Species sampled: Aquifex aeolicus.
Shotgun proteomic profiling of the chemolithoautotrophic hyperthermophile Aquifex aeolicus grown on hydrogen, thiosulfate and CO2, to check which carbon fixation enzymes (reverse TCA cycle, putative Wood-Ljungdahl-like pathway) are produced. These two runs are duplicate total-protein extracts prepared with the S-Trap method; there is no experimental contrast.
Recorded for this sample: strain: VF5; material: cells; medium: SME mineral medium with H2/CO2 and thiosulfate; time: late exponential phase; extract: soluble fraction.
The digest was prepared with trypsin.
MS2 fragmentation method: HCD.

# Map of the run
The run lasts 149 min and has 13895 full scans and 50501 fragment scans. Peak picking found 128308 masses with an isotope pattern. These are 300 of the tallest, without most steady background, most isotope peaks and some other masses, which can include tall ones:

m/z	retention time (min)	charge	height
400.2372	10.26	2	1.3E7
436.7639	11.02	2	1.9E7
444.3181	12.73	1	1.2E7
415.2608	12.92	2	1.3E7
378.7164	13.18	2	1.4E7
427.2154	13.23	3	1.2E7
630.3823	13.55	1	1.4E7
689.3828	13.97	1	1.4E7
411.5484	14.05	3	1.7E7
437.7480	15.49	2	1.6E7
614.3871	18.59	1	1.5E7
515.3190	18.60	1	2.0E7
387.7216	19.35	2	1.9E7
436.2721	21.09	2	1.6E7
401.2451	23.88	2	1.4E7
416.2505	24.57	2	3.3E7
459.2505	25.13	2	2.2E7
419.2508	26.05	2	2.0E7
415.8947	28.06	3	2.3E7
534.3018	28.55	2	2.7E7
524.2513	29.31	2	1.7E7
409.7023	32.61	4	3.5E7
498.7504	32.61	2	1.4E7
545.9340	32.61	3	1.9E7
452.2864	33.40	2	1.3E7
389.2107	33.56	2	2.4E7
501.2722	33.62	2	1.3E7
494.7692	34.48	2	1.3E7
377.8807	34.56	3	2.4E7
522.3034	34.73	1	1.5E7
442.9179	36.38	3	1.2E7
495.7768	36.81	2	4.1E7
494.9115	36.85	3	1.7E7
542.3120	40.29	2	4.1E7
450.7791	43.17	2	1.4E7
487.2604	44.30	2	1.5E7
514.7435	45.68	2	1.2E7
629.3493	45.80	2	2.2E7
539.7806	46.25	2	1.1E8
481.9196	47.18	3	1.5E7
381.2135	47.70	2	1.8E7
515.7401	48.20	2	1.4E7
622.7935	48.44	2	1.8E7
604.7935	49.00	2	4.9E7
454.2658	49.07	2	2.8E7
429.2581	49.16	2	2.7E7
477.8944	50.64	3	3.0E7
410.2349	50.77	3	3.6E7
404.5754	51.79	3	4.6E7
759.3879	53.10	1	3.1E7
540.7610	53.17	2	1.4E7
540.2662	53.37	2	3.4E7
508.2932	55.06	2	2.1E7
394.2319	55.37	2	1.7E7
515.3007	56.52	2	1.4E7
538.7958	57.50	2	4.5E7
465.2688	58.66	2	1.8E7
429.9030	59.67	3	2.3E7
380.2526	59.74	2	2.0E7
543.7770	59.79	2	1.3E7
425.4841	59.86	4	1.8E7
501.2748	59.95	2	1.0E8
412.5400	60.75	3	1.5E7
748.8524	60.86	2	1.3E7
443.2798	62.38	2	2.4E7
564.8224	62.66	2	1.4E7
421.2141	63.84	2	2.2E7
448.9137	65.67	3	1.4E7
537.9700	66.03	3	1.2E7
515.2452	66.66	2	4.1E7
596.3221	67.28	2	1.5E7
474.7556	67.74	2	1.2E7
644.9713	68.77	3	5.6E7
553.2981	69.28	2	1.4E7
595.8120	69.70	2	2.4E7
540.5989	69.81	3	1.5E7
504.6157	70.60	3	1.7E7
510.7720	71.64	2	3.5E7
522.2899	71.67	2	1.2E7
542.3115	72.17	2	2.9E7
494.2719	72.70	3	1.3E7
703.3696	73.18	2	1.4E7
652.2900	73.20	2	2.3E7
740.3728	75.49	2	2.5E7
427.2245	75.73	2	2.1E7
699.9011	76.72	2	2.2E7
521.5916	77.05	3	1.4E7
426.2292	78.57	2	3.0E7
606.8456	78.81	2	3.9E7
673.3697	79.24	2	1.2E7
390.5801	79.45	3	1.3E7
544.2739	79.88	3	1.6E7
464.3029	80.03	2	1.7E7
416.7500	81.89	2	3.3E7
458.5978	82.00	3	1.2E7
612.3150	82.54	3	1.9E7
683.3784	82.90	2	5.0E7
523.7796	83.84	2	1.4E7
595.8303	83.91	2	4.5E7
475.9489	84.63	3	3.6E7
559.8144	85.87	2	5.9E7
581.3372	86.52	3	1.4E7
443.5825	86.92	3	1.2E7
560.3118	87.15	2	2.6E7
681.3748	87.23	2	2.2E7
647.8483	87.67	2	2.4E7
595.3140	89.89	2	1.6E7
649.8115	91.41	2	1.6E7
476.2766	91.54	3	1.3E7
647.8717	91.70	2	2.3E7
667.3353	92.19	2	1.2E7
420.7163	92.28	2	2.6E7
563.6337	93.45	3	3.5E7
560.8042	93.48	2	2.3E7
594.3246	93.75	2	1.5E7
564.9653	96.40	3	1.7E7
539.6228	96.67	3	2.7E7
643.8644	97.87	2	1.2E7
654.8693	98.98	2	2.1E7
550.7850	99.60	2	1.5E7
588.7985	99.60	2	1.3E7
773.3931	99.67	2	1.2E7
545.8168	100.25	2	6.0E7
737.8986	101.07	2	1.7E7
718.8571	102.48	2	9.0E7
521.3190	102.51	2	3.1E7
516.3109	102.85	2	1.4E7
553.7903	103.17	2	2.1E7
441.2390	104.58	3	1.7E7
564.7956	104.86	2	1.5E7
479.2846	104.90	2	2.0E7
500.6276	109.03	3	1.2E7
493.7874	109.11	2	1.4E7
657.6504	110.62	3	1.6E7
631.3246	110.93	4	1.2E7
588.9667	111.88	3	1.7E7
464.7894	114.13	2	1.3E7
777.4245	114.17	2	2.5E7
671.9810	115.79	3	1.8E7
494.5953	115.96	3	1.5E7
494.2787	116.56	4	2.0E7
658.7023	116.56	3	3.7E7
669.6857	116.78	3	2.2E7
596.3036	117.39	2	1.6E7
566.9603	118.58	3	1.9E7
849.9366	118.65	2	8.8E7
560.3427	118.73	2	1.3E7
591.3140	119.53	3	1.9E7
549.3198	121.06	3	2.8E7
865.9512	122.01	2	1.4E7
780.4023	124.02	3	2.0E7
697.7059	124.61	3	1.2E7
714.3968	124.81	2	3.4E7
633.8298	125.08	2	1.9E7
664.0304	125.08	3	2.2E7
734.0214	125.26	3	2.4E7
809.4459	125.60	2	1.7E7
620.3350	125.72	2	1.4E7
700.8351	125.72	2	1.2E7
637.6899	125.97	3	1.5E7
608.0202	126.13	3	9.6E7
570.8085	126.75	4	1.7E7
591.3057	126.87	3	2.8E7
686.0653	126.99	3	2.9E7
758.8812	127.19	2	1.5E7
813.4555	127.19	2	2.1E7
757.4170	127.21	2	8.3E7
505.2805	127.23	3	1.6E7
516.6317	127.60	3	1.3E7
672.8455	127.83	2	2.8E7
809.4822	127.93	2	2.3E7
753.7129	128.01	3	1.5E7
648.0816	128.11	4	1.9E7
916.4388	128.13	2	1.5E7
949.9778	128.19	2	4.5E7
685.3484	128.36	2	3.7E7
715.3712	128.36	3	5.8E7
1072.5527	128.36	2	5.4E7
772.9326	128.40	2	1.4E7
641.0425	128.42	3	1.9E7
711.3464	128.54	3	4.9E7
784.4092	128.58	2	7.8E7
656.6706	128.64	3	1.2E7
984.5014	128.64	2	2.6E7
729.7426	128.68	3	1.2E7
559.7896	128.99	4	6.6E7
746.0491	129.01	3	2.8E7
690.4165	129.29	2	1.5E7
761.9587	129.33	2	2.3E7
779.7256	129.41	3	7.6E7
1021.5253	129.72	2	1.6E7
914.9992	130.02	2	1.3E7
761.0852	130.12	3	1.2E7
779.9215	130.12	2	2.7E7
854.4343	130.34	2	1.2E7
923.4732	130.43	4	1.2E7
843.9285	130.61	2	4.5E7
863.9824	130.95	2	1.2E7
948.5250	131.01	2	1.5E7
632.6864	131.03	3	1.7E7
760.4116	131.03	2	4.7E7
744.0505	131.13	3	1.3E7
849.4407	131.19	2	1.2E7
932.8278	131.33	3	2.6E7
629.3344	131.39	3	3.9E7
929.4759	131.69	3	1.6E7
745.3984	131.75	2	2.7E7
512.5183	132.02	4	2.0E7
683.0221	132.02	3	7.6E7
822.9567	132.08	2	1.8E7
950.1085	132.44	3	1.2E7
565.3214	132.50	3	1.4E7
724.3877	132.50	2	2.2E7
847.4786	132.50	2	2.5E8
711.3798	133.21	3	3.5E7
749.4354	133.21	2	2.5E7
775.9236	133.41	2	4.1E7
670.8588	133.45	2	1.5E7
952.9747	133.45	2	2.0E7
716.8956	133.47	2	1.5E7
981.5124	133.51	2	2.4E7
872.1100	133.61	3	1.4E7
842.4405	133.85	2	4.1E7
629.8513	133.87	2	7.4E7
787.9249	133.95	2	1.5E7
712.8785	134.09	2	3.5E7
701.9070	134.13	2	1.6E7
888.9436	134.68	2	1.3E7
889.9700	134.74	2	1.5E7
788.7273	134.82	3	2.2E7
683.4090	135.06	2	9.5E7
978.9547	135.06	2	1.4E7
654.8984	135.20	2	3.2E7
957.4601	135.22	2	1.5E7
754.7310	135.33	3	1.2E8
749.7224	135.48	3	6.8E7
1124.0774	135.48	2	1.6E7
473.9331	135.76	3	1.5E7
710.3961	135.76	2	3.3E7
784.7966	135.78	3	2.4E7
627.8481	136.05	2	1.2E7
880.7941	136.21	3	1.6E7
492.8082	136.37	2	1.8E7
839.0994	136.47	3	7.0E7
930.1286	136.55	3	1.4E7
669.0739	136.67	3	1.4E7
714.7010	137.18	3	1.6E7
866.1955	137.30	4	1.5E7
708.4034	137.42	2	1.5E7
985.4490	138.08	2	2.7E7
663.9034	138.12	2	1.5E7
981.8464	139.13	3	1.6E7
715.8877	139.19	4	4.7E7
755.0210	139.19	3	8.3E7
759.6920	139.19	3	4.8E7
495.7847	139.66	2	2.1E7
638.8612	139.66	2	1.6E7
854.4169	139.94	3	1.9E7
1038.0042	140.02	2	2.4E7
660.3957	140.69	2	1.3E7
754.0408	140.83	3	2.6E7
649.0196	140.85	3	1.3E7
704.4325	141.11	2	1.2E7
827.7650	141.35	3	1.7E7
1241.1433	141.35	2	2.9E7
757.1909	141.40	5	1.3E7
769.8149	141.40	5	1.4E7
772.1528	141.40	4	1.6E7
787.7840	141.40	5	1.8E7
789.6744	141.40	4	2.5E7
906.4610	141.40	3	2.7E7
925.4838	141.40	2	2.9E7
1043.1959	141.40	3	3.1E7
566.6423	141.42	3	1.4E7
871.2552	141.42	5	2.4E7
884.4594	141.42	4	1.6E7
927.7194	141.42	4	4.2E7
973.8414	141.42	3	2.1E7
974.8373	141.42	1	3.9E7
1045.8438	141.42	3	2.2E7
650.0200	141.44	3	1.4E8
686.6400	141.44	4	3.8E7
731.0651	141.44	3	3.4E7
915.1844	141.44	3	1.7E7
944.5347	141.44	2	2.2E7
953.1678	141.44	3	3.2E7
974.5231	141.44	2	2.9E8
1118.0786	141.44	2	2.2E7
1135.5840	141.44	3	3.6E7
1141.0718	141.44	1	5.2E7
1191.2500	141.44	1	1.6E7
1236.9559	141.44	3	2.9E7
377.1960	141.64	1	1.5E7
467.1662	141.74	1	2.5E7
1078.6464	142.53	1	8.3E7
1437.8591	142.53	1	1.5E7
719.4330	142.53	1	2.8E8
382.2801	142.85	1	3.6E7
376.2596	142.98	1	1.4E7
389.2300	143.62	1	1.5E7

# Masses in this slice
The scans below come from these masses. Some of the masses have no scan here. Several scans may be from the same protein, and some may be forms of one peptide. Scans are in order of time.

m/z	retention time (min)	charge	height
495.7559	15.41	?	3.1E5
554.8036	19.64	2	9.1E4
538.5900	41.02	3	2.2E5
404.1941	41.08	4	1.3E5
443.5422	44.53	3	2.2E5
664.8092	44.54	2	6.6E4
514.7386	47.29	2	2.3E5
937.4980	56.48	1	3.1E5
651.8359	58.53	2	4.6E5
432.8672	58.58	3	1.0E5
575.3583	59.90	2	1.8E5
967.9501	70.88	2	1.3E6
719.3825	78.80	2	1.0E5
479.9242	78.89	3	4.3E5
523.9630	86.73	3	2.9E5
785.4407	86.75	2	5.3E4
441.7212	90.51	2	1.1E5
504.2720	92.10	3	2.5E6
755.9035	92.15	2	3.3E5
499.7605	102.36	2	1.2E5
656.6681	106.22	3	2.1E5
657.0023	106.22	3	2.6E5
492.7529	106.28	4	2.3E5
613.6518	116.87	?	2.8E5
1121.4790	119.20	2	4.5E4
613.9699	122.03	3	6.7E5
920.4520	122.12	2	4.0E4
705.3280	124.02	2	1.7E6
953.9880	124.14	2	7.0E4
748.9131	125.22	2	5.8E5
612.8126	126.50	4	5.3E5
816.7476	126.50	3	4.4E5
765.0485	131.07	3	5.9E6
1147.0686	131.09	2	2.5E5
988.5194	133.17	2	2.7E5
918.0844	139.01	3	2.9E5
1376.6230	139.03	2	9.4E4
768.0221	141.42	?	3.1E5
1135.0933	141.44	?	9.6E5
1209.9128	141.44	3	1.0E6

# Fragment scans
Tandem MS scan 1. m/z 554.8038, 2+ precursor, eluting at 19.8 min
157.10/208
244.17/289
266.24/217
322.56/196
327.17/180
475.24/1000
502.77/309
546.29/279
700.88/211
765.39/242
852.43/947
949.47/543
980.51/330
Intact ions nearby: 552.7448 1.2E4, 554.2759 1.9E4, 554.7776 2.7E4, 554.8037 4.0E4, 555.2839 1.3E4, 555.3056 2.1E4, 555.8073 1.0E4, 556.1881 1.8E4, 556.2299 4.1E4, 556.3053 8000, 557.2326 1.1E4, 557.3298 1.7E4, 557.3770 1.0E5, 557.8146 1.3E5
Ion assignments: precursor-NH3++ (546.29) | y7 (852.43) | y8 (980.51)
Sequence: KQELVNSYK, good

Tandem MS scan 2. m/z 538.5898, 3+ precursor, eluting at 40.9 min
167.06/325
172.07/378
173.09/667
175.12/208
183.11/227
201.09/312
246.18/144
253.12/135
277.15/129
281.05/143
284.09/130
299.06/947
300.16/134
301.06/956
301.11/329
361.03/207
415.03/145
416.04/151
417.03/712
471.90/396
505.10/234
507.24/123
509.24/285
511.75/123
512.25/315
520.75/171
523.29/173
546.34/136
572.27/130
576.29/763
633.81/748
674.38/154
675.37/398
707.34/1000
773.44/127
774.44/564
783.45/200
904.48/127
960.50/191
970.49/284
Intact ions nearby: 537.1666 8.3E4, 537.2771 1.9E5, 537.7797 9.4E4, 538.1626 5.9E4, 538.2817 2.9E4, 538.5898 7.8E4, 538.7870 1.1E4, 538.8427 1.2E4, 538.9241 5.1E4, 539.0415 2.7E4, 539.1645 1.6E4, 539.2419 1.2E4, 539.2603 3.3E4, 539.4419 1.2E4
Ion assignments: a2 (173.09) | y1 (175.12) | b2 (201.09) | y11+++ (471.90) | y8++ (512.25) | y9++ (576.29) | y10++ (633.81) | y11++ (707.34)
Sequence: AEFDKEAYAERER, good

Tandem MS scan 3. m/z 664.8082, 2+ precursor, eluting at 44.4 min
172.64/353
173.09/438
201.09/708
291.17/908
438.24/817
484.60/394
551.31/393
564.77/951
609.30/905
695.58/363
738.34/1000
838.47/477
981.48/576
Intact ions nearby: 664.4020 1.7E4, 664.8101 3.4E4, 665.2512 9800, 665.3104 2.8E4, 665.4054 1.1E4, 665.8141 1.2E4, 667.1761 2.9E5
Ion assignments: a2 (173.09) | b2 (201.09) | y9++ (564.77) | y5 (609.30) | y6 (738.34)
Sequence: AEFDKEAYAER, good

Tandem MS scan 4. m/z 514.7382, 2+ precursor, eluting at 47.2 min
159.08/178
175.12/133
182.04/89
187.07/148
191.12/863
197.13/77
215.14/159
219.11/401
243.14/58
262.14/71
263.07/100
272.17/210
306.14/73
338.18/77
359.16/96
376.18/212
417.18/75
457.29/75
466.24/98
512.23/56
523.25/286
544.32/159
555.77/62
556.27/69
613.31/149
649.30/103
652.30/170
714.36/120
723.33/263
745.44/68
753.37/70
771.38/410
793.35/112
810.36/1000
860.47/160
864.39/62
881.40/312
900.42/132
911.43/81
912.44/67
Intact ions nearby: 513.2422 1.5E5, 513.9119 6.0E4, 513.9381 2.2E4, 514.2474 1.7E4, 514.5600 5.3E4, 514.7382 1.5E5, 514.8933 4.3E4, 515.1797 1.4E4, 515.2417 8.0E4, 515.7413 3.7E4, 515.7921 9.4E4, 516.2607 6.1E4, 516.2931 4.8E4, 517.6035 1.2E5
Ion assignments: internal-AS (159.08) | a2 (191.12) | b2 (219.11) | y2 (262.14) | b3 (306.14) | y3-NH3 (359.16) | y3 (376.18) | y4 (523.25) | y5 (652.30) | y6 (723.33) | y7-NH3 (793.35) | y7 (810.36) | y8 (881.40)
Sequence: FASAEFNDK, firm
Likely also present: GAEGTFQYR (2+, m/z 514.74): y1 (175.12) | y2 (338.18) | y3 (466.24) | y4 (613.31) | y6 (771.38) | y7 (900.42)

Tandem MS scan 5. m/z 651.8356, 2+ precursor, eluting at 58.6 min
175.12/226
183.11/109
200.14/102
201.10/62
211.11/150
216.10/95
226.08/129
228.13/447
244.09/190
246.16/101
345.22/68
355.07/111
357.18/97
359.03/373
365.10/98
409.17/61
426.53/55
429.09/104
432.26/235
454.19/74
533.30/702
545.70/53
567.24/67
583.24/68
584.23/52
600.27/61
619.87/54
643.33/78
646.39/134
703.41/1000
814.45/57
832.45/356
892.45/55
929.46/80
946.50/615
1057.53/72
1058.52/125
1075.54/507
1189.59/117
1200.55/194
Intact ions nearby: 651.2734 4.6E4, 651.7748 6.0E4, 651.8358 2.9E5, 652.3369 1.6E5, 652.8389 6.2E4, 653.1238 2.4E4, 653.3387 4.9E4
Ion assignments: y1 (175.12) | a2 (200.14) | b2-NH3 (211.11) | internal-NE-CO (216.10) | internal-NE-H2O (226.08) | b2 (228.13) | internal-NE (244.09) | y2 (246.16) | y3 (345.22) | b3 (357.18) | y4 (432.26) | b4-NH3 (454.19) | y5 (533.30) | b5-NH3 (583.24) | y6 (646.39) | y7 (703.41) | y8-H2O (814.45) | y8 (832.45) | y9-NH3 (929.46) | y9 (946.50) | y10-NH3 (1058.52) | y10 (1075.54) | y11 (1189.59)
Sequence: LNENEGITSVAR, firm

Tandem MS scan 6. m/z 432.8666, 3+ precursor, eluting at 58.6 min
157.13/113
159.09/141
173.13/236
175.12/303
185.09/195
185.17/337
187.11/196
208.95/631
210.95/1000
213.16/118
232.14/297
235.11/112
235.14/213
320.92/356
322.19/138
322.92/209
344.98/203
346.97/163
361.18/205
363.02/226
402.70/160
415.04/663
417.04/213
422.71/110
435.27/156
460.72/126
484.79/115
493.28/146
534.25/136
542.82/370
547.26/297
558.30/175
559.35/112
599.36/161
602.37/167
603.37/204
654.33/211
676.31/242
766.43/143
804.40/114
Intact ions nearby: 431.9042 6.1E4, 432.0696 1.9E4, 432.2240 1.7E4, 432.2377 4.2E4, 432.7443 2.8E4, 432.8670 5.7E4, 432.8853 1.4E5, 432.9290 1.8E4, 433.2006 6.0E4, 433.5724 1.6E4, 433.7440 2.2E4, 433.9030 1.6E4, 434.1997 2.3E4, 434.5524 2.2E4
Ion assignments: W immonium (159.09) | y1 (175.12) | y2 (232.14) | y3 (361.18) | y6++ (402.70) | y4 (547.26) | y5 (676.31) | y6 (804.40)
Sequence: ETFDKEWEGR, firm

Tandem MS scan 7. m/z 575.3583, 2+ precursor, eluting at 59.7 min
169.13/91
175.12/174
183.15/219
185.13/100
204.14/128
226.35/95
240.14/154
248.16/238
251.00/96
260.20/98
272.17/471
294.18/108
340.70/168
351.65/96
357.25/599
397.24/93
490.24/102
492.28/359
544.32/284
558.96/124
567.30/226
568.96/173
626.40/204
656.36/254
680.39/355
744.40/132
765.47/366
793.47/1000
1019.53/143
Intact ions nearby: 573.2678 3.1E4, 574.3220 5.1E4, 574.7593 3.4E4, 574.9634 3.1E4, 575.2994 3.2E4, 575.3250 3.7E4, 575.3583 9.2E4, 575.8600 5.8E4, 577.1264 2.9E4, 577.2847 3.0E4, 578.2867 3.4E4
Ion assignments: y2 (260.20) | b6++ (340.70) | y3 (357.25) | b7++ (397.24) | b5 (567.30) | b6 (680.39) | a7 (765.47) | b7 (793.47)
Sequence: RAPQNLIPIK, good

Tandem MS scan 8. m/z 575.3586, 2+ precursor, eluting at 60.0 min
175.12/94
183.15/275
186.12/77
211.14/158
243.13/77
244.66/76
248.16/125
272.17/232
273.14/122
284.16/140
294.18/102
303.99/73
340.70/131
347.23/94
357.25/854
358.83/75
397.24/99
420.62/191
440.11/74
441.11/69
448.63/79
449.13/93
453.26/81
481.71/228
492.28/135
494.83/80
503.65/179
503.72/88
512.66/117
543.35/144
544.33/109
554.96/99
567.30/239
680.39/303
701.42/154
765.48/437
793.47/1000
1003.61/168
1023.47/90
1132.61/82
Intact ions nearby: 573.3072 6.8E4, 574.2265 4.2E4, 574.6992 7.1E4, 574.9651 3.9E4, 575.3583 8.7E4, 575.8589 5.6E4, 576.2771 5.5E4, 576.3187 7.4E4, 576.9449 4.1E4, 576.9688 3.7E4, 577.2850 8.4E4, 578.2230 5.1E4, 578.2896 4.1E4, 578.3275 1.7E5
The same precursor as scan 7 and at about the same time. Recurring here: that scan's b5, b6, b6++, b7, b7++ and y3.
Ion assignments: internal-IP-CO (183.15) | internal-IP (211.14) | b5++ (284.16) | b6++ (340.70) | y3 (357.25) | b7++ (397.24) | b4 (453.26) | b5 (567.30) | b6 (680.39) | a7 (765.48) | b7 (793.47) | b9 (1003.61)
Sequence: RAPQNLIPIK, firm

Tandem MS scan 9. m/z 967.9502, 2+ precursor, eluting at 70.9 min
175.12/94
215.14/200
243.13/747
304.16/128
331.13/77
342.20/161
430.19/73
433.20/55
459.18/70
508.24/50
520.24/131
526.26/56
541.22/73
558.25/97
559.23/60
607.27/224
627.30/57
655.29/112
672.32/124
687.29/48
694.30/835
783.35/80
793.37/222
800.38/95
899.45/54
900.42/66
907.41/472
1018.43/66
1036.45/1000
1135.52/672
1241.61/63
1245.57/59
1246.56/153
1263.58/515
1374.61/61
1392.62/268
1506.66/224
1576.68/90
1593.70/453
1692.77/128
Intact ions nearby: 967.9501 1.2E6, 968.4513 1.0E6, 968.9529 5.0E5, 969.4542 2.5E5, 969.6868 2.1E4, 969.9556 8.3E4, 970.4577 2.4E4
Ion assignments: y1 (175.12) | a2 (215.14) | b2 (243.13) | y2 (304.16) | internal-SNE (331.13) | b3 (342.20) | internal-EVSN (430.19) | y3 (433.20) | internal-SNEQ (459.18) | y4 (520.24) | b5-NH3 (526.26) | y5 (607.27) | b6-NH3 (655.29) | b6 (672.32) | y6 (694.30) | b7-NH3 (783.35) | y7 (793.37) | b7 (800.38) | b8 (899.45) | y8 (907.41) | y9-H2O (1018.43) | y9 (1036.45) | y10 (1135.52) | b11 (1241.61) | y11-H2O (1245.57) | y11-NH3 (1246.56) | y11 (1263.58) | y12-H2O (1374.61) | y12 (1392.62) | y13 (1506.66) | y14-NH3 (1576.68) | y14 (1593.70) | y15 (1692.77)
Sequence: IEVSNEQVENVSSSEER, firm

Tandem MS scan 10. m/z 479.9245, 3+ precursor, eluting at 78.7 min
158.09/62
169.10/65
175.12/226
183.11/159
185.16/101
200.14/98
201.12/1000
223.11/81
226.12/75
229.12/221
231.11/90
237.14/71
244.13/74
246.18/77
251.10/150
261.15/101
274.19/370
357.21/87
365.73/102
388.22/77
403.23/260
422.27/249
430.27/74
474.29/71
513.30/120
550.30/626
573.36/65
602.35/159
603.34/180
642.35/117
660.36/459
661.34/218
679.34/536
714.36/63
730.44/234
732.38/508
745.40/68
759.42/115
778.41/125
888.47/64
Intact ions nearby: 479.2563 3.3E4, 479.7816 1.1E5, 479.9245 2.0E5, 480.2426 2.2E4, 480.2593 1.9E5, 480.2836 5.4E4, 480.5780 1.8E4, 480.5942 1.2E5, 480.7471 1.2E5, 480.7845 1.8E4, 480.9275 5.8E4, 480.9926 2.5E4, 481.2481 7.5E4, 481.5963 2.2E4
Ion assignments: y1-NH3 (158.09) | y1 (175.12) | internal-EV-CO (201.12) | internal-EV (229.12) | y2 (274.19) | y3 (403.23) | b4 (430.27) | b5-H2O (513.30) | y4 (550.30) | b6-H2O (642.35) | b6 (660.36) | y5 (679.34) | b7 (759.42) | y6 (778.41) | b8 (888.47)
Sequence: KSTLTEVEFEVR, firm

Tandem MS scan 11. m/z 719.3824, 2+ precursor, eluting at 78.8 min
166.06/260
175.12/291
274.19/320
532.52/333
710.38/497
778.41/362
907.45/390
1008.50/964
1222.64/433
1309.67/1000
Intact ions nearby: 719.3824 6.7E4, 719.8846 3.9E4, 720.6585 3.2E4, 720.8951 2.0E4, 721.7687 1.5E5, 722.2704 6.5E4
The same neutral mass as scan 10, at another charge and at about the same time. The peaks in common include that scan's y1, y2 and y6.
Ion assignments: y1 (175.12) | y2 (274.19) | precursor-H2O++ (710.38) | y6 (778.41) | y7 (907.45) | y8 (1008.50) | y10 (1222.64) | y11 (1309.67)
Sequence: KSTLTEVEFEVR, firm

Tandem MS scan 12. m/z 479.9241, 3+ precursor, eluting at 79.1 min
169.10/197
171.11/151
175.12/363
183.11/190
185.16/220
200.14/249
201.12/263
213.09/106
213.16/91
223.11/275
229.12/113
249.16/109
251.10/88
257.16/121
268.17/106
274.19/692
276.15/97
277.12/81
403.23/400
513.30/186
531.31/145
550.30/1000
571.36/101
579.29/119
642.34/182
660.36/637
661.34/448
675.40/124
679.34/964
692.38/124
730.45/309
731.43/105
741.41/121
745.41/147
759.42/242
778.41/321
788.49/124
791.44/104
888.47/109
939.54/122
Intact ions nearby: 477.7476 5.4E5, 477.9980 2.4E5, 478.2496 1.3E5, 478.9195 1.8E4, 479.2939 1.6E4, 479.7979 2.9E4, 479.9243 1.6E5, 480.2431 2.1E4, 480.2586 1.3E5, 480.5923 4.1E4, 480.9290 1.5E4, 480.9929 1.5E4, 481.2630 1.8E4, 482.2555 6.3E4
Same neutral mass as scan 11, in a different charge state and at about the same time. Recurring here: that scan's y1, y2 and y6.
Ion assignments: y1 (175.12) | internal-EV-CO (201.12) | internal-EV (229.12) | y2-NH3 (257.16) | y2 (274.19) | internal-EF (277.12) | y3 (403.23) | b5-H2O (513.30) | b5 (531.31) | y4 (550.30) | b6-H2O (642.34) | b6 (660.36) | y5 (679.34) | a7 (731.43) | b7-H2O (741.41) | b7 (759.42) | y6 (778.41) | b8 (888.47)
Sequence: KSTLTEVEFEVR, firm

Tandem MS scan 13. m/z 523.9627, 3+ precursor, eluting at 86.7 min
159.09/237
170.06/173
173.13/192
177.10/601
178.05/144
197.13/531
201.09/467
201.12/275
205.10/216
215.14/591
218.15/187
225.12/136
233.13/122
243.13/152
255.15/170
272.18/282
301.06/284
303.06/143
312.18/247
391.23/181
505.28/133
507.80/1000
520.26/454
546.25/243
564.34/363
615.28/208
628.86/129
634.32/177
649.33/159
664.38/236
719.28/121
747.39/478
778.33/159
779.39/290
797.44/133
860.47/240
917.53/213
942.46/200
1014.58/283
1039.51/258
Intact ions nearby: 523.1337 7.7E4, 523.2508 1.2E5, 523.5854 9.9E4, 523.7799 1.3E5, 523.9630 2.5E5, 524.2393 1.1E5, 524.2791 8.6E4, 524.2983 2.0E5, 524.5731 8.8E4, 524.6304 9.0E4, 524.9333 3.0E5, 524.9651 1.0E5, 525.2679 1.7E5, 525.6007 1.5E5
Ion assignments: y2-NH3 (201.12) | a2 (215.14) | y2 (218.15) | b2-H2O (225.12) | b2 (243.13) | y9++ (507.80) | y10++ (564.34) | y11++ (628.86) | y12++ (664.38) | y8 (917.53) | y9 (1014.58)
Sequence: ELAELPSKEELIAK, good

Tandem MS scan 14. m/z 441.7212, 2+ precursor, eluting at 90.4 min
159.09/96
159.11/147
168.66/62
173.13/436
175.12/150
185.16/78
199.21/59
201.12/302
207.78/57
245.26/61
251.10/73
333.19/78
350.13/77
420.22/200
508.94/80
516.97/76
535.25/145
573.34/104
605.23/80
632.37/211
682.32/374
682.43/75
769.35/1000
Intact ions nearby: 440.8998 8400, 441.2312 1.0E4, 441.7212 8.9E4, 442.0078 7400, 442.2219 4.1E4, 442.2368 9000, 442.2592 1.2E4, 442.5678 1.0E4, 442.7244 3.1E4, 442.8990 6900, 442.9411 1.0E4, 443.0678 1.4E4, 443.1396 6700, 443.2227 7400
Ion assignments: W immonium (159.09) | a2 (173.13) | b2 (201.12) | y2 (333.19) | internal-SFD (350.13) | y3 (420.22) | y4 (535.25) | y5 (682.32) | y6 (769.35)
Sequence: ISFDSWK, firm

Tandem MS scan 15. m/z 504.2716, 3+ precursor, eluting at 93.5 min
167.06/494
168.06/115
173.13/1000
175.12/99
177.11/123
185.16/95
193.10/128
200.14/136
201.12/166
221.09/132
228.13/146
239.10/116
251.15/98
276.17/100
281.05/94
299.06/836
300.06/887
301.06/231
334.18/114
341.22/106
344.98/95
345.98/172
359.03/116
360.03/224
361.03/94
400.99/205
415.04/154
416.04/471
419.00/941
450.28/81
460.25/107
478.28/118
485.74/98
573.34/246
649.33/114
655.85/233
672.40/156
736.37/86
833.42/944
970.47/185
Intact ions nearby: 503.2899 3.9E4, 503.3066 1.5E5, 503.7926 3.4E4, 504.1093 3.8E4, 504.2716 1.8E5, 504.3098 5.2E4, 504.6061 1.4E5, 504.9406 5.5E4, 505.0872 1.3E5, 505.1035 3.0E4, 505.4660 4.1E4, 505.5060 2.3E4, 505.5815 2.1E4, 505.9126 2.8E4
Ion assignments: a2 (173.13) | y1 (175.12) | b2 (201.12) | y2 (276.17) | internal-NLL (341.22) | internal-NLLH (478.28) | y8++ (485.74) | y5 (649.33) | y11++ (655.85) | y6 (736.37) | y7 (833.42) | y8 (970.47)
Sequence: TVNLLHPSPFETR, firm
Likely also present: GYLVLVEGR (2+, m/z 503.29): b2 (221.09) | b3 (334.18) | y4 (460.25) | y5 (573.34) | y6 (672.40)

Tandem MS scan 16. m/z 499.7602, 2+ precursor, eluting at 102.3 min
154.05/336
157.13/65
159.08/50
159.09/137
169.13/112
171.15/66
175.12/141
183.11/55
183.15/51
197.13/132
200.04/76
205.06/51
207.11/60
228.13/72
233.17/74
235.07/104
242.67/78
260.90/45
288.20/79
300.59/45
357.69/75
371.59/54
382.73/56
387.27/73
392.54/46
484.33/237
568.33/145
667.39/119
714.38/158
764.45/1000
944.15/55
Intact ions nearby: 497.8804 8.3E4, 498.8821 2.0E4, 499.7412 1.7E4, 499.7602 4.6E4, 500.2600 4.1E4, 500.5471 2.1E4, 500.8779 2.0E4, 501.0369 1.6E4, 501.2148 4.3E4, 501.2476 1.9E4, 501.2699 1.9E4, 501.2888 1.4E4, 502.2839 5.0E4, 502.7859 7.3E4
Ion assignments: internal-PV-CO (169.13) | y1 (175.12) | internal-PV (197.13) | b2 (235.07) | y6++ (382.73) | y4 (568.33) | y5 (667.39) | y6 (764.45)
Sequence: SM[+15.9949]PVVFFR, firm

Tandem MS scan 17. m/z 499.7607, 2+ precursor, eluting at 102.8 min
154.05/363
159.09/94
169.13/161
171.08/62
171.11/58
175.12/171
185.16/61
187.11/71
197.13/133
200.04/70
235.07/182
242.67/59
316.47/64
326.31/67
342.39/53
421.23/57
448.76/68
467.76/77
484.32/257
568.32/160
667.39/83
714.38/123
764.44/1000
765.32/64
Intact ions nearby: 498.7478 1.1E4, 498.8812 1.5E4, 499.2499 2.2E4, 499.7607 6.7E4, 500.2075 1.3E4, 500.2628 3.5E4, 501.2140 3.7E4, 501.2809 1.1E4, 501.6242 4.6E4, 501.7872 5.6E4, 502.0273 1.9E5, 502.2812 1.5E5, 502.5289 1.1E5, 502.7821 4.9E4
Same precursor as scan 16. Recurring here: that scan's b2, y1, y4, y5 and y6.
Ion assignments: internal-PV-CO (169.13) | b2-CH4SO (171.08) | y1 (175.12) | internal-PV (197.13) | b2 (235.07) | precursor-CH4SO++ (467.76) | y4 (568.32) | y5 (667.39) | y6 (764.44)
Sequence: SM[+15.9949]PVVFFR, firm

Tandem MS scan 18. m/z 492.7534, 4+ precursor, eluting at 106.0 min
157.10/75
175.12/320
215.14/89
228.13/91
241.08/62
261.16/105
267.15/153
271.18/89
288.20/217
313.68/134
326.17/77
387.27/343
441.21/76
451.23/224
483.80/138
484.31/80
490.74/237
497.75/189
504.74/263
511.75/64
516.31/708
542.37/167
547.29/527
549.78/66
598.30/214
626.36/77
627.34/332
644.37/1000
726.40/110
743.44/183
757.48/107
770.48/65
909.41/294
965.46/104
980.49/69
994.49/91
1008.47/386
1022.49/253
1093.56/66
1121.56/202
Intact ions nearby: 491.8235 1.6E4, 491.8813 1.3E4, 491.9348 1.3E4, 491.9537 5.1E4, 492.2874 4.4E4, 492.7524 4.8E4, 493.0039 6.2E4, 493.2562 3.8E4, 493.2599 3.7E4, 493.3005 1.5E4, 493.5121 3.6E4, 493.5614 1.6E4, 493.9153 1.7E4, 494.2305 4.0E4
Ion assignments: y1 (175.12) | y3 (451.23) | b4-NH3 (516.31) | y4 (598.30)
Sequence: KYIKPGYEYEVFFER, tentative

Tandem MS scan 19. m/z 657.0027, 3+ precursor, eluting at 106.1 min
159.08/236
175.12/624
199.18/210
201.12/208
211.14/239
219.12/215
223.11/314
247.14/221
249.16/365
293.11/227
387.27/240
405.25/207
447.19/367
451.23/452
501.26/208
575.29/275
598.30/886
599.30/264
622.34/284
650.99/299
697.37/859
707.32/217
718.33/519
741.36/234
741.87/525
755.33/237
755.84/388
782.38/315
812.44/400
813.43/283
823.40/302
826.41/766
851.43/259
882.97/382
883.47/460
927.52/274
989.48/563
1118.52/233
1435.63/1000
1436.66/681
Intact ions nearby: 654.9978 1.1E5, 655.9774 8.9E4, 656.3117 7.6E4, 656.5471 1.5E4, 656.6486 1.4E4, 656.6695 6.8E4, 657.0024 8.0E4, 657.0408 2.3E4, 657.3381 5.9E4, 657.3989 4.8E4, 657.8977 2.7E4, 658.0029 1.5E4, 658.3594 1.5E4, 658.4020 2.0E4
Ion assignments: y1 (175.12) | internal-VF (247.14) | b3 (405.25) | internal-PGYE (447.19) | y3 (451.23) | y4 (598.30) | precursor-NH3+++ (650.99) | y5 (697.37) | y11++ (718.33) | y12++ (782.38) | y6 (826.41) | y7 (989.48) | y8 (1118.52) | y11 (1435.63)
Sequence: KYIKPGYEYEVFFER at M+1, firm

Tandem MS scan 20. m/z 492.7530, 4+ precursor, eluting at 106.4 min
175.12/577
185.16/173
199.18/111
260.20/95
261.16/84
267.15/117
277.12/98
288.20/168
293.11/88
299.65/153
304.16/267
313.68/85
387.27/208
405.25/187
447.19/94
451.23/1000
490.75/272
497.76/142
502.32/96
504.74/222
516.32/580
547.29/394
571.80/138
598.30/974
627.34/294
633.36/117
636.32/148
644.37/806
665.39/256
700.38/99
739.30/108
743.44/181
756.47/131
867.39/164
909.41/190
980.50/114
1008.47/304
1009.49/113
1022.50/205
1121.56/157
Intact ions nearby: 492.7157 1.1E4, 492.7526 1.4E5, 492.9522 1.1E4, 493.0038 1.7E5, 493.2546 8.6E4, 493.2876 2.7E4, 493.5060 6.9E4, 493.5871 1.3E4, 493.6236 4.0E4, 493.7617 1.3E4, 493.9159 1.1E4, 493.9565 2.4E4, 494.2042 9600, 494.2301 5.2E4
Ion assignments: y1 (175.12) | internal-FE (277.12) | internal-YE (293.11) | y4++ (299.65) | y2 (304.16) | b3 (405.25) | internal-PGYE (447.19) | y3 (451.23) | b4-NH3 (516.32) | b9++ (571.80) | y4 (598.30) | b10++ (636.32) | internal-PGYEYE (739.30)
Sequence: KYIKPGYEYEVFFER, firm

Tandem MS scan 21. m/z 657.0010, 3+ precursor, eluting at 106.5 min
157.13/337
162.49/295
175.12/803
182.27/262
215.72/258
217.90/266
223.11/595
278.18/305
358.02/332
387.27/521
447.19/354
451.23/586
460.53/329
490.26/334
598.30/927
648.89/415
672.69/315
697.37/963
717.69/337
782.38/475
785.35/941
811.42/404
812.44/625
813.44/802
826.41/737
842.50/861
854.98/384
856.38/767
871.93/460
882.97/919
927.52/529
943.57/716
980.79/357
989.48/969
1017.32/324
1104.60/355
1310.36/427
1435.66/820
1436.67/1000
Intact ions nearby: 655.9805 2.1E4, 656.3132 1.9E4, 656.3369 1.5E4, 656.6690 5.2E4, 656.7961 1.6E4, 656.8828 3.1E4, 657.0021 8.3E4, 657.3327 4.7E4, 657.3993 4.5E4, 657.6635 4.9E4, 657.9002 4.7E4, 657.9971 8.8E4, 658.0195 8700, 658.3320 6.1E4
Ion assignments: y1 (175.12) | internal-PGYE (447.19) | y3 (451.23) | y4 (598.30) | y5 (697.37) | y12++ (782.38) | y6 (826.41) | y7 (989.48) | y11 (1435.66) | y11 M+1 (1436.67)
Sequence: KYIKPGYEYEVFFER at M+1, firm

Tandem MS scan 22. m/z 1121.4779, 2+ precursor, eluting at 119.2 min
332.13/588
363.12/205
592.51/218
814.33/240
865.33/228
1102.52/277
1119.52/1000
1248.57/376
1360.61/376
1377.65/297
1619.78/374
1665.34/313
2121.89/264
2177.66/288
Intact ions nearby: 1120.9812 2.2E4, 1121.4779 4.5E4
Ion assignments: b3 (332.13) | b7 (865.33) | y10-NH3 (1102.52) | y10 (1119.52) | y11 (1248.57)
Sequence: AMEMC[+57.0215]EIQEPDEANGFIEK at M+1, tentative

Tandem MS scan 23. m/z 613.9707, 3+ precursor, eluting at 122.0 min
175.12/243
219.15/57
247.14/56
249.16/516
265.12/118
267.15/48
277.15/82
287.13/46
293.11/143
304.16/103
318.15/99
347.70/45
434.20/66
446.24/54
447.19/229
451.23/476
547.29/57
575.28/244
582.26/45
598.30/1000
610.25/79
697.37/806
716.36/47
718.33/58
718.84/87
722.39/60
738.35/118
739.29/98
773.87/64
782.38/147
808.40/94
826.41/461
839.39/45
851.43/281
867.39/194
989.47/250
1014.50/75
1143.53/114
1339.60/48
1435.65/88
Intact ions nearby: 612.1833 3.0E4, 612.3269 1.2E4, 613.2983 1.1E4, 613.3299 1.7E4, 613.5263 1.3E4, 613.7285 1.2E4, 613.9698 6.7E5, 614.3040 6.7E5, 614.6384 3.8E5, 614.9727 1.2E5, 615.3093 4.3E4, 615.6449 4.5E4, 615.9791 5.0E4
Relative to scan 20, this peptide measures about 128.09 Da lighter. Recurring here: scan 20's y1, y2, y3 and y4. Shifted by that mass: that scan's b3 to 277.15 (b2 here).
Ion assignments: y1 (175.12) | internal-VF-CO (219.15) | internal-VF (247.14) | a2 (249.16) | internal-YE-CO (265.12) | b2 (277.15) | y2-NH3 (287.13) | internal-YE (293.11) | y2 (304.16) | internal-PGY (318.15) | y3-NH3 (434.20) | internal-KPGY (446.24) | internal-PGYE (447.19) | y3 (451.23) | y4 (598.30) | internal-PGYEY (610.25) | y5 (697.37) | y11++ (718.33) | y11++ M+1 (718.84) | b6 (722.39) | internal-PGYEYE (739.29) | y12++ (782.38) | y6-H2O (808.40) | y6 (826.41) | b7 (851.43) | y7 (989.47) | b8 (1014.50) | b9 (1143.53) | y11 (1435.65)
Sequence: YIKPGYEYEVFFER, firm

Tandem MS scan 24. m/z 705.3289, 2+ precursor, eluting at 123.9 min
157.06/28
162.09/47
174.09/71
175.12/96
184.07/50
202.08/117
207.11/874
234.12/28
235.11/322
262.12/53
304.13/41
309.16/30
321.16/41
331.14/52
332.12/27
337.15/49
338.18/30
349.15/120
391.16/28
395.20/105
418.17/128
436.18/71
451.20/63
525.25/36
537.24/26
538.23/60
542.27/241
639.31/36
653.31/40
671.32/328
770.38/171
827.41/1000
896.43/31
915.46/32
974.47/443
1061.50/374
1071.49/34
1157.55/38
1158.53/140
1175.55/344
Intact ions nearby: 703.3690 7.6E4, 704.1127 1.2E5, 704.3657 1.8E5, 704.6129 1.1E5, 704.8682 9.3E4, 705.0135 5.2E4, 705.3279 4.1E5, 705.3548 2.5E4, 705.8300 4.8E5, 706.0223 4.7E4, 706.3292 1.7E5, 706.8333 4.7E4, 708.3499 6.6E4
Ion assignments: internal-NS-CO (174.09) | y1 (175.12) | internal-NS-H2O (184.07) | internal-NS (202.08) | a2 (207.11) | internal-FN-CO (234.12) | b2 (235.11) | internal-FN (262.12) | a3 (321.16) | b3-H2O (331.14) | b3-NH3 (332.12) | y2 (338.18) | b3 (349.15) | y3 (395.20) | b4-H2O (418.17) | b4 (436.18) | y4-NH3 (525.25) | y4 (542.27) | y5-H2O (653.31) | y5 (671.32) | y6 (770.38) | y7 (827.41) | y8 (974.47) | y9 (1061.50) | y10-H2O (1157.55) | y10-NH3 (1158.53) | y10 (1175.55)
Sequence: SFNSFGVEFGYR, firm

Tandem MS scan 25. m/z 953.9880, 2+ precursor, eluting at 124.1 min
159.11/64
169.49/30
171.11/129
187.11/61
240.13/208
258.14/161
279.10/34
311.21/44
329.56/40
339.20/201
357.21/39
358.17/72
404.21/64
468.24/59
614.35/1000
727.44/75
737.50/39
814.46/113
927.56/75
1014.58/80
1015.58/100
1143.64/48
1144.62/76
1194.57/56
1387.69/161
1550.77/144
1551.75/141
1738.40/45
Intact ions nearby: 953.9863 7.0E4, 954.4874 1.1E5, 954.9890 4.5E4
Ion assignments: internal-VS-CO (159.11) | b2 (171.11) | internal-VS (187.11) | b3-H2O (240.13) | b3 (258.14) | internal-YD (279.10) | b4-H2O (339.20) | b4 (357.21) | y3 (404.21) | internal-PLQE (468.24) | y5 (614.35) | y6 (727.44) | y7 (814.46) | y8 (927.56) | y9 (1014.58) | y9 M+1 (1015.58) | y10 (1143.64) | y12 (1387.69) | y13 (1550.77)
Sequence: AVSVYDEESLSIPLQEK, firm

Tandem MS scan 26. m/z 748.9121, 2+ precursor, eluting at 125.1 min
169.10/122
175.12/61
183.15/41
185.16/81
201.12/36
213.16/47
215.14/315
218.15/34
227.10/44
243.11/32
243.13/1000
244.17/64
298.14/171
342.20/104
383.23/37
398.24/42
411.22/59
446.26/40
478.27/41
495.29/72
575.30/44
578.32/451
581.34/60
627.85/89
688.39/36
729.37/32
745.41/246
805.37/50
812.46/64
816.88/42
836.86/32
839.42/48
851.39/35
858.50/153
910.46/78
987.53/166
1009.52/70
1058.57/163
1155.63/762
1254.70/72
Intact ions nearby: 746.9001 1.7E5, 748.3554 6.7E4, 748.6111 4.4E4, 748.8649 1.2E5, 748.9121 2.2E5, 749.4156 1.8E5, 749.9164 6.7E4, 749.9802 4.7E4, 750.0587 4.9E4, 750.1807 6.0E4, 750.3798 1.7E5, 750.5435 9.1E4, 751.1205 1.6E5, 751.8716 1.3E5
Ion assignments: internal-PA (169.10) | a2 (215.14) | b2 (243.13) | internal-PAE (298.14) | b3 (342.20) | internal-PAEL (411.22) | y4 (446.26) | y5 (575.30) | y11++ (578.32) | y12++ (627.85) | y6 (688.39) | y7 (745.41) | y8 (858.50) | y9 (987.53) | y10 (1058.57) | y11 (1155.63) | y12 (1254.70)
Sequence: LEVPAELGLEEAVK, firm

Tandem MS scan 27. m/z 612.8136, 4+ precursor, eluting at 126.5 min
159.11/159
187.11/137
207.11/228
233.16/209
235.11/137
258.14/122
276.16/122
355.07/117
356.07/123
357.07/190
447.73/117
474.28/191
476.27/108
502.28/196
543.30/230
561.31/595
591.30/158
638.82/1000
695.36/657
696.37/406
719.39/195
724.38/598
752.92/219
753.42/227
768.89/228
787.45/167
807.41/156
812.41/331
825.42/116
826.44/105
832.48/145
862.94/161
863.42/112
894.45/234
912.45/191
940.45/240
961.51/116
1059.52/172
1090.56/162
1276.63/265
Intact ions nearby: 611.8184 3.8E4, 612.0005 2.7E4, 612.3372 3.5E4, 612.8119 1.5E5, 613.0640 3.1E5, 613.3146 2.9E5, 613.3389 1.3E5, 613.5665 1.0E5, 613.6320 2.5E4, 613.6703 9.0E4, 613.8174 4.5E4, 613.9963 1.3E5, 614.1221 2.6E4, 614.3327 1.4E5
Ion assignments: internal-FS-CO (207.11) | internal-FS (235.11) | y2-H2O (258.14) | y2 (276.16) | b8-H2O++ (447.73) | b4 (474.28) | y4 (476.27) | b5-H2O (543.30) | b5 (561.31) | y5 (591.30) | y11++ (638.82) | y12++ (695.36) | y6 (719.39) | b6 (724.38) | y13++ (768.89) | b7-H2O (807.41) | y14++ (812.41) | b7 (825.42) | y7 (832.48) | y15++ (862.94) | b8-H2O (894.45) | b8 (912.45) | y8 (961.51) | b9 (1059.52) | y9 (1090.56) | y11 (1276.63)
Sequence: RLGFSYTSFLGEEEIKDTVEK, firm

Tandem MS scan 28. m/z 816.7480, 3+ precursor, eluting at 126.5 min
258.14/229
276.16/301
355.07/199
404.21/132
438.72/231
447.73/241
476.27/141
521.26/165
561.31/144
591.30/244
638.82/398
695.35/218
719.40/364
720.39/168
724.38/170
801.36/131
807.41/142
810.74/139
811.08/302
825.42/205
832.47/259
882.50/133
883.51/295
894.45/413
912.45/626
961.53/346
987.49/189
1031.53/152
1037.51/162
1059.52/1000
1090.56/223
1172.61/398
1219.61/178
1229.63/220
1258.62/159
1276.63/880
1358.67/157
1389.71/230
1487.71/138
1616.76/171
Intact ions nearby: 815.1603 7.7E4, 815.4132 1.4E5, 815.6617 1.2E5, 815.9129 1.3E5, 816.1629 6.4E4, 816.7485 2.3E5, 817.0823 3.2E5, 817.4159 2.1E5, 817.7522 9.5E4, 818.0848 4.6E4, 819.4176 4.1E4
Same neutral mass as scan 27, in a different charge state and at about the same time. The peaks in common include scan 27's y5, y6, y7, y8, y9, y11, y11++ and y12++.
Ion assignments: y2-H2O (258.14) | y2 (276.16) | b7-H2O++ (404.21) | b8-H2O++ (447.73) | y4 (476.27) | b9-H2O++ (521.26) | b5 (561.31) | y5 (591.30) | y11++ (638.82) | y12++ (695.35) | y6 (719.40) | b6 (724.38) | b7-H2O (807.41) | precursor-H2O+++ (810.74) | precursor-NH3+++ (811.08) | b7 (825.42) | y7 (832.47) | b8-H2O (894.45) | b8 (912.45) | y8 (961.53) | a9 (1031.53) | b18++ (1037.51) | b9 (1059.52) | y9 (1090.56) | b10 (1172.61) | y10 (1219.61) | b11 (1229.63) | y11-H2O (1258.62) | y11 (1276.63) | b12 (1358.67) | y12 (1389.71) | b13 (1487.71) | b14 (1616.76)
Sequence: RLGFSYTSFLGEEEIKDTVEK, firm

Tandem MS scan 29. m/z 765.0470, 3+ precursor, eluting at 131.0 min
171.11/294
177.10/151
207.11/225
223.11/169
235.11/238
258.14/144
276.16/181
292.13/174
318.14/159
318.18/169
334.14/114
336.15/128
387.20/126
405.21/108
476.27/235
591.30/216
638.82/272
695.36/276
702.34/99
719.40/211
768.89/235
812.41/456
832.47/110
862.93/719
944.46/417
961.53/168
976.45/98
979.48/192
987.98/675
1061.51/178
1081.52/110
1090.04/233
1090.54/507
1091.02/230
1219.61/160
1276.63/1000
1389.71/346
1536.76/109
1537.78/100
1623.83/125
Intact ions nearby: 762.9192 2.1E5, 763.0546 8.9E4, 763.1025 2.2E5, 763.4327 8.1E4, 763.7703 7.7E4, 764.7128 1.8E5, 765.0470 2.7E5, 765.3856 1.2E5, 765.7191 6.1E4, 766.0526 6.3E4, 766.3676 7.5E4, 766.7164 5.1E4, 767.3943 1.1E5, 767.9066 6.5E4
Ion assignments: b2 (171.11) | internal-FS-CO (207.11) | internal-FS (235.11) | y2-H2O (258.14) | y2 (276.16) | internal-GFS (292.13) | internal-TSF-H2O (318.14) | b3 (318.18) | internal-TSF (336.15) | b4-H2O (387.20) | b4 (405.21) | y4 (476.27) | y5 (591.30) | y11++ (638.82) | y12++ (695.36) | y6 (719.40) | y13++ (768.89) | y14++ (812.41) | y7 (832.47) | y15++ (862.93) | y16++ (944.46) | y8 (961.53) | y17++ (987.98) | y18++ (1061.51) | y19-NH3++ (1081.52) | y10 (1219.61) | y11 (1276.63) | y12 (1389.71) | y14 (1623.83)
Sequence: LGFSYTSFLGEEEIKDTVEK at M+1, firm

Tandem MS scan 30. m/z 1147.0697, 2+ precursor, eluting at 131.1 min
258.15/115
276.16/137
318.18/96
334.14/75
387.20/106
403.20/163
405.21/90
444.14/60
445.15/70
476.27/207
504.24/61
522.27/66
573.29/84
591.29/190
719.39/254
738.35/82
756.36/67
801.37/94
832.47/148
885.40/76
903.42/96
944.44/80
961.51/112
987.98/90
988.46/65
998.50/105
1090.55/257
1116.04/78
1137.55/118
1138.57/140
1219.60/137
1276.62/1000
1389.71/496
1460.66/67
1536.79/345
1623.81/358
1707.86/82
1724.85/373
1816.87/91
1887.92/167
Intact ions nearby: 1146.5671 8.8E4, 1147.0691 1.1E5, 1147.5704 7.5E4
Ion assignments: y2-H2O (258.15) | y2 (276.16) | b3 (318.18) | b4-H2O (387.20) | b4 (405.21) | internal-GEEE (445.15) | y4 (476.27) | y5-H2O (573.29) | y5 (591.29) | y6 (719.39) | b7-H2O (738.35) | b7 (756.36) | y7 (832.47) | b8-H2O (885.40) | b8 (903.42) | y8 (961.51) | y17++ (987.98) | b9-H2O (998.50) | y9 (1090.55) | precursor-H2O++ (1137.55) | y10 (1219.60) | y11 (1276.62) | y12 (1389.71) | b13 (1460.66) | y13 (1536.79) | y14 (1623.81) | y15-NH3 (1707.86) | y15 (1724.85) | b16 (1816.87) | y16 (1887.92)
Sequence: LGFSYTSFLGEEEIKDTVEK at M+1, firm

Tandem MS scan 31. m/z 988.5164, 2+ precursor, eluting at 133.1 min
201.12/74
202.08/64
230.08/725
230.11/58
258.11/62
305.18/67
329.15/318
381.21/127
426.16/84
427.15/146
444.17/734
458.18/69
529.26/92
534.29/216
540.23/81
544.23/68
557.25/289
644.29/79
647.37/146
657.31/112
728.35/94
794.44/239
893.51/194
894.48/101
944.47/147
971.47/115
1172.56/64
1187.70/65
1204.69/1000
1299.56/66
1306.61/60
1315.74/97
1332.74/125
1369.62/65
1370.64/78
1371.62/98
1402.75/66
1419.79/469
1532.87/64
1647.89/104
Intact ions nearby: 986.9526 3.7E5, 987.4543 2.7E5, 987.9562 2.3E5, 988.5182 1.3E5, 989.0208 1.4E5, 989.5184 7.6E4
Ion assignments: internal-IS (201.12) | a2 (202.08) | b2 (230.08) | internal-TQ (230.11) | y3 (305.18) | b3 (329.15) | b4-H2O (426.16) | b4-NH3 (427.15) | b4 (444.17) | a5 (529.26) | y5 (534.29) | b5-NH3 (540.23) | b5 (557.25) | b6 (644.29) | y6 (647.37) | y7 (794.44) | y8 (893.51) | y11 (1204.69) | y12 (1332.74) | y13-NH3 (1402.75) | y13 (1419.79) | y14 (1532.87) | y15 (1647.89)
Sequence: DNVDISQPTIVFLTQTGK, firm

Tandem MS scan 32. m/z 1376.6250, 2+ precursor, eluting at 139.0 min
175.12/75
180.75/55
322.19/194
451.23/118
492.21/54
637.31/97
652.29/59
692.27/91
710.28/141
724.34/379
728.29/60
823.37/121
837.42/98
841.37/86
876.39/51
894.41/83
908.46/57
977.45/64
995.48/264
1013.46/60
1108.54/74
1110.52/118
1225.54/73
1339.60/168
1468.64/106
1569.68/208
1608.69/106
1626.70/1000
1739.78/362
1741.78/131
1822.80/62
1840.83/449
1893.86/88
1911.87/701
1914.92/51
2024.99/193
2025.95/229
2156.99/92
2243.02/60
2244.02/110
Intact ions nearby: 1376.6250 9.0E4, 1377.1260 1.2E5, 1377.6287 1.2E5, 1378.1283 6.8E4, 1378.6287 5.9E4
Ion assignments: y1 (175.12) | y2 (322.19) | y3 (451.23) | b5-H2O (492.21) | y4 (637.31) | b7-H2O (710.28) | y5 (724.34) | b7 (728.29) | b8-H2O (823.37) | y6 (837.42) | b8 (841.37) | b9-H2O (894.41) | y7 (908.46) | b10 (1013.46) | b11-H2O (1108.54) | y9 (1110.52) | y10 (1225.54) | y11 (1339.60) | y12 (1468.64) | y13 (1569.68) | y14-H2O (1608.69) | y14 (1626.70) | y15 (1739.78) | y16-H2O (1822.80) | y16 (1840.83) | y17-H2O (1893.86) | y17 (1911.87) | y20 (2243.02) | y20 M+1 (2244.02)
Sequence: GTSYTSMIATLGTENDDSAISWEFR, firm

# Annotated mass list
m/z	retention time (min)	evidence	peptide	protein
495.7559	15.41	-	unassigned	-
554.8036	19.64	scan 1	KQELVNSYK	rplJ
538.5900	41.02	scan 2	AEFDKEAYAERER	rplJ
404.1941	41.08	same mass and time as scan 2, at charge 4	AEFDKEAYAERER	rplJ
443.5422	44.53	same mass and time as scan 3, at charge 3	AEFDKEAYAER	rplJ
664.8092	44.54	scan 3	AEFDKEAYAER	rplJ
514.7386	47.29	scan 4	FASAEFNDK	NurA domain-containing protein (O67105)
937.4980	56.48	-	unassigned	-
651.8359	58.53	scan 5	LNENEGITSVAR	NurA domain-containing protein (O67105)
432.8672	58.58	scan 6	ETFDKEWEGR	rplJ
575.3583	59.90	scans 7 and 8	RAPQNLIPIK	NurA domain-containing protein (O67105)
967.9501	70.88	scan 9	IEVSNEQVENVSSSEER	pmbA
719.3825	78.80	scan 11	KSTLTEVEFEVR	pmbA
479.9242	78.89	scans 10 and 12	KSTLTEVEFEVR	pmbA
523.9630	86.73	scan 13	ELAELPSKEELIAK	rplJ
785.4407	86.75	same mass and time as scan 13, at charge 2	ELAELPSKEELIAK	rplJ
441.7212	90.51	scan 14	ISFDSWK	NurA domain-containing protein (O67105)
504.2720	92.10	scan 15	TVNLLHPSPFETR	pmbA
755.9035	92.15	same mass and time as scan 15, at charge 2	TVNLLHPSPFETR	pmbA
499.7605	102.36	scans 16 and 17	SM[+15.9949]PVVFFR	pmbA
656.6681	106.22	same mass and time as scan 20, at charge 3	KYIKPGYEYEVFFER	pmbA
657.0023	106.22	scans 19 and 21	KYIKPGYEYEVFFER at M+1	pmbA
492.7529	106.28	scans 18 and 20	KYIKPGYEYEVFFER	pmbA
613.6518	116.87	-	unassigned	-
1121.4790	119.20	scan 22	AMEMC[+57.0215]EIQEPDEANGFIEK at M+1 (uncertain)	pmbA, if the peptide is right
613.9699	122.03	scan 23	YIKPGYEYEVFFER	pmbA
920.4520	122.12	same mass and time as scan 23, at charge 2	YIKPGYEYEVFFER	pmbA
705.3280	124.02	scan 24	SFNSFGVEFGYR	pmbA
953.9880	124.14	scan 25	AVSVYDEESLSIPLQEK	pmbA
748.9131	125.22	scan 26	LEVPAELGLEEAVK	NurA domain-containing protein (O67105)
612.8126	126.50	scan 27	RLGFSYTSFLGEEEIKDTVEK	pmbA
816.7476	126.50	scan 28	RLGFSYTSFLGEEEIKDTVEK	pmbA
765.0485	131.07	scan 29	LGFSYTSFLGEEEIKDTVEK at M+1	pmbA
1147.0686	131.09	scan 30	LGFSYTSFLGEEEIKDTVEK at M+1	pmbA
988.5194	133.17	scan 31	DNVDISQPTIVFLTQTGK	NurA domain-containing protein (O67105)
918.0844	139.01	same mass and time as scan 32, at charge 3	GTSYTSMIATLGTENDDSAISWEFR	pmbA
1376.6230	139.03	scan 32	GTSYTSMIATLGTENDDSAISWEFR	pmbA
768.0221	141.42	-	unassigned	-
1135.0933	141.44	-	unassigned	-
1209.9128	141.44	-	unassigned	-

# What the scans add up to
- Scans 1, 2, 3, 6 and 13: 5 peptides of Large ribosomal subunit protein uL10 (rplJ, O67760). These scans cover residues 2-14, 25-33, 120-129 and 147-160 of its 199 residues.
- Scans 4, 5, 7, 8, 14, 26 and 31: 6 peptides of NurA domain-containing protein (aq_977, O67105). These scans cover residues 9-15, 121-138, 251-276 and 288-306 of its 334 residues.
- Scans 9, 10, 11, 12, 15, 16, 17, 19, 20, 21, 23, 24, 25, 27, 28, 29, 30 and 32: 11 peptides of Peptide maturation (pmbA, O67719). These scans cover residues 10-24, 30-46, 57-77, 102-118, 141-189 and 210-230 of its 441 residues. Scans 18 and 22 may belong here too.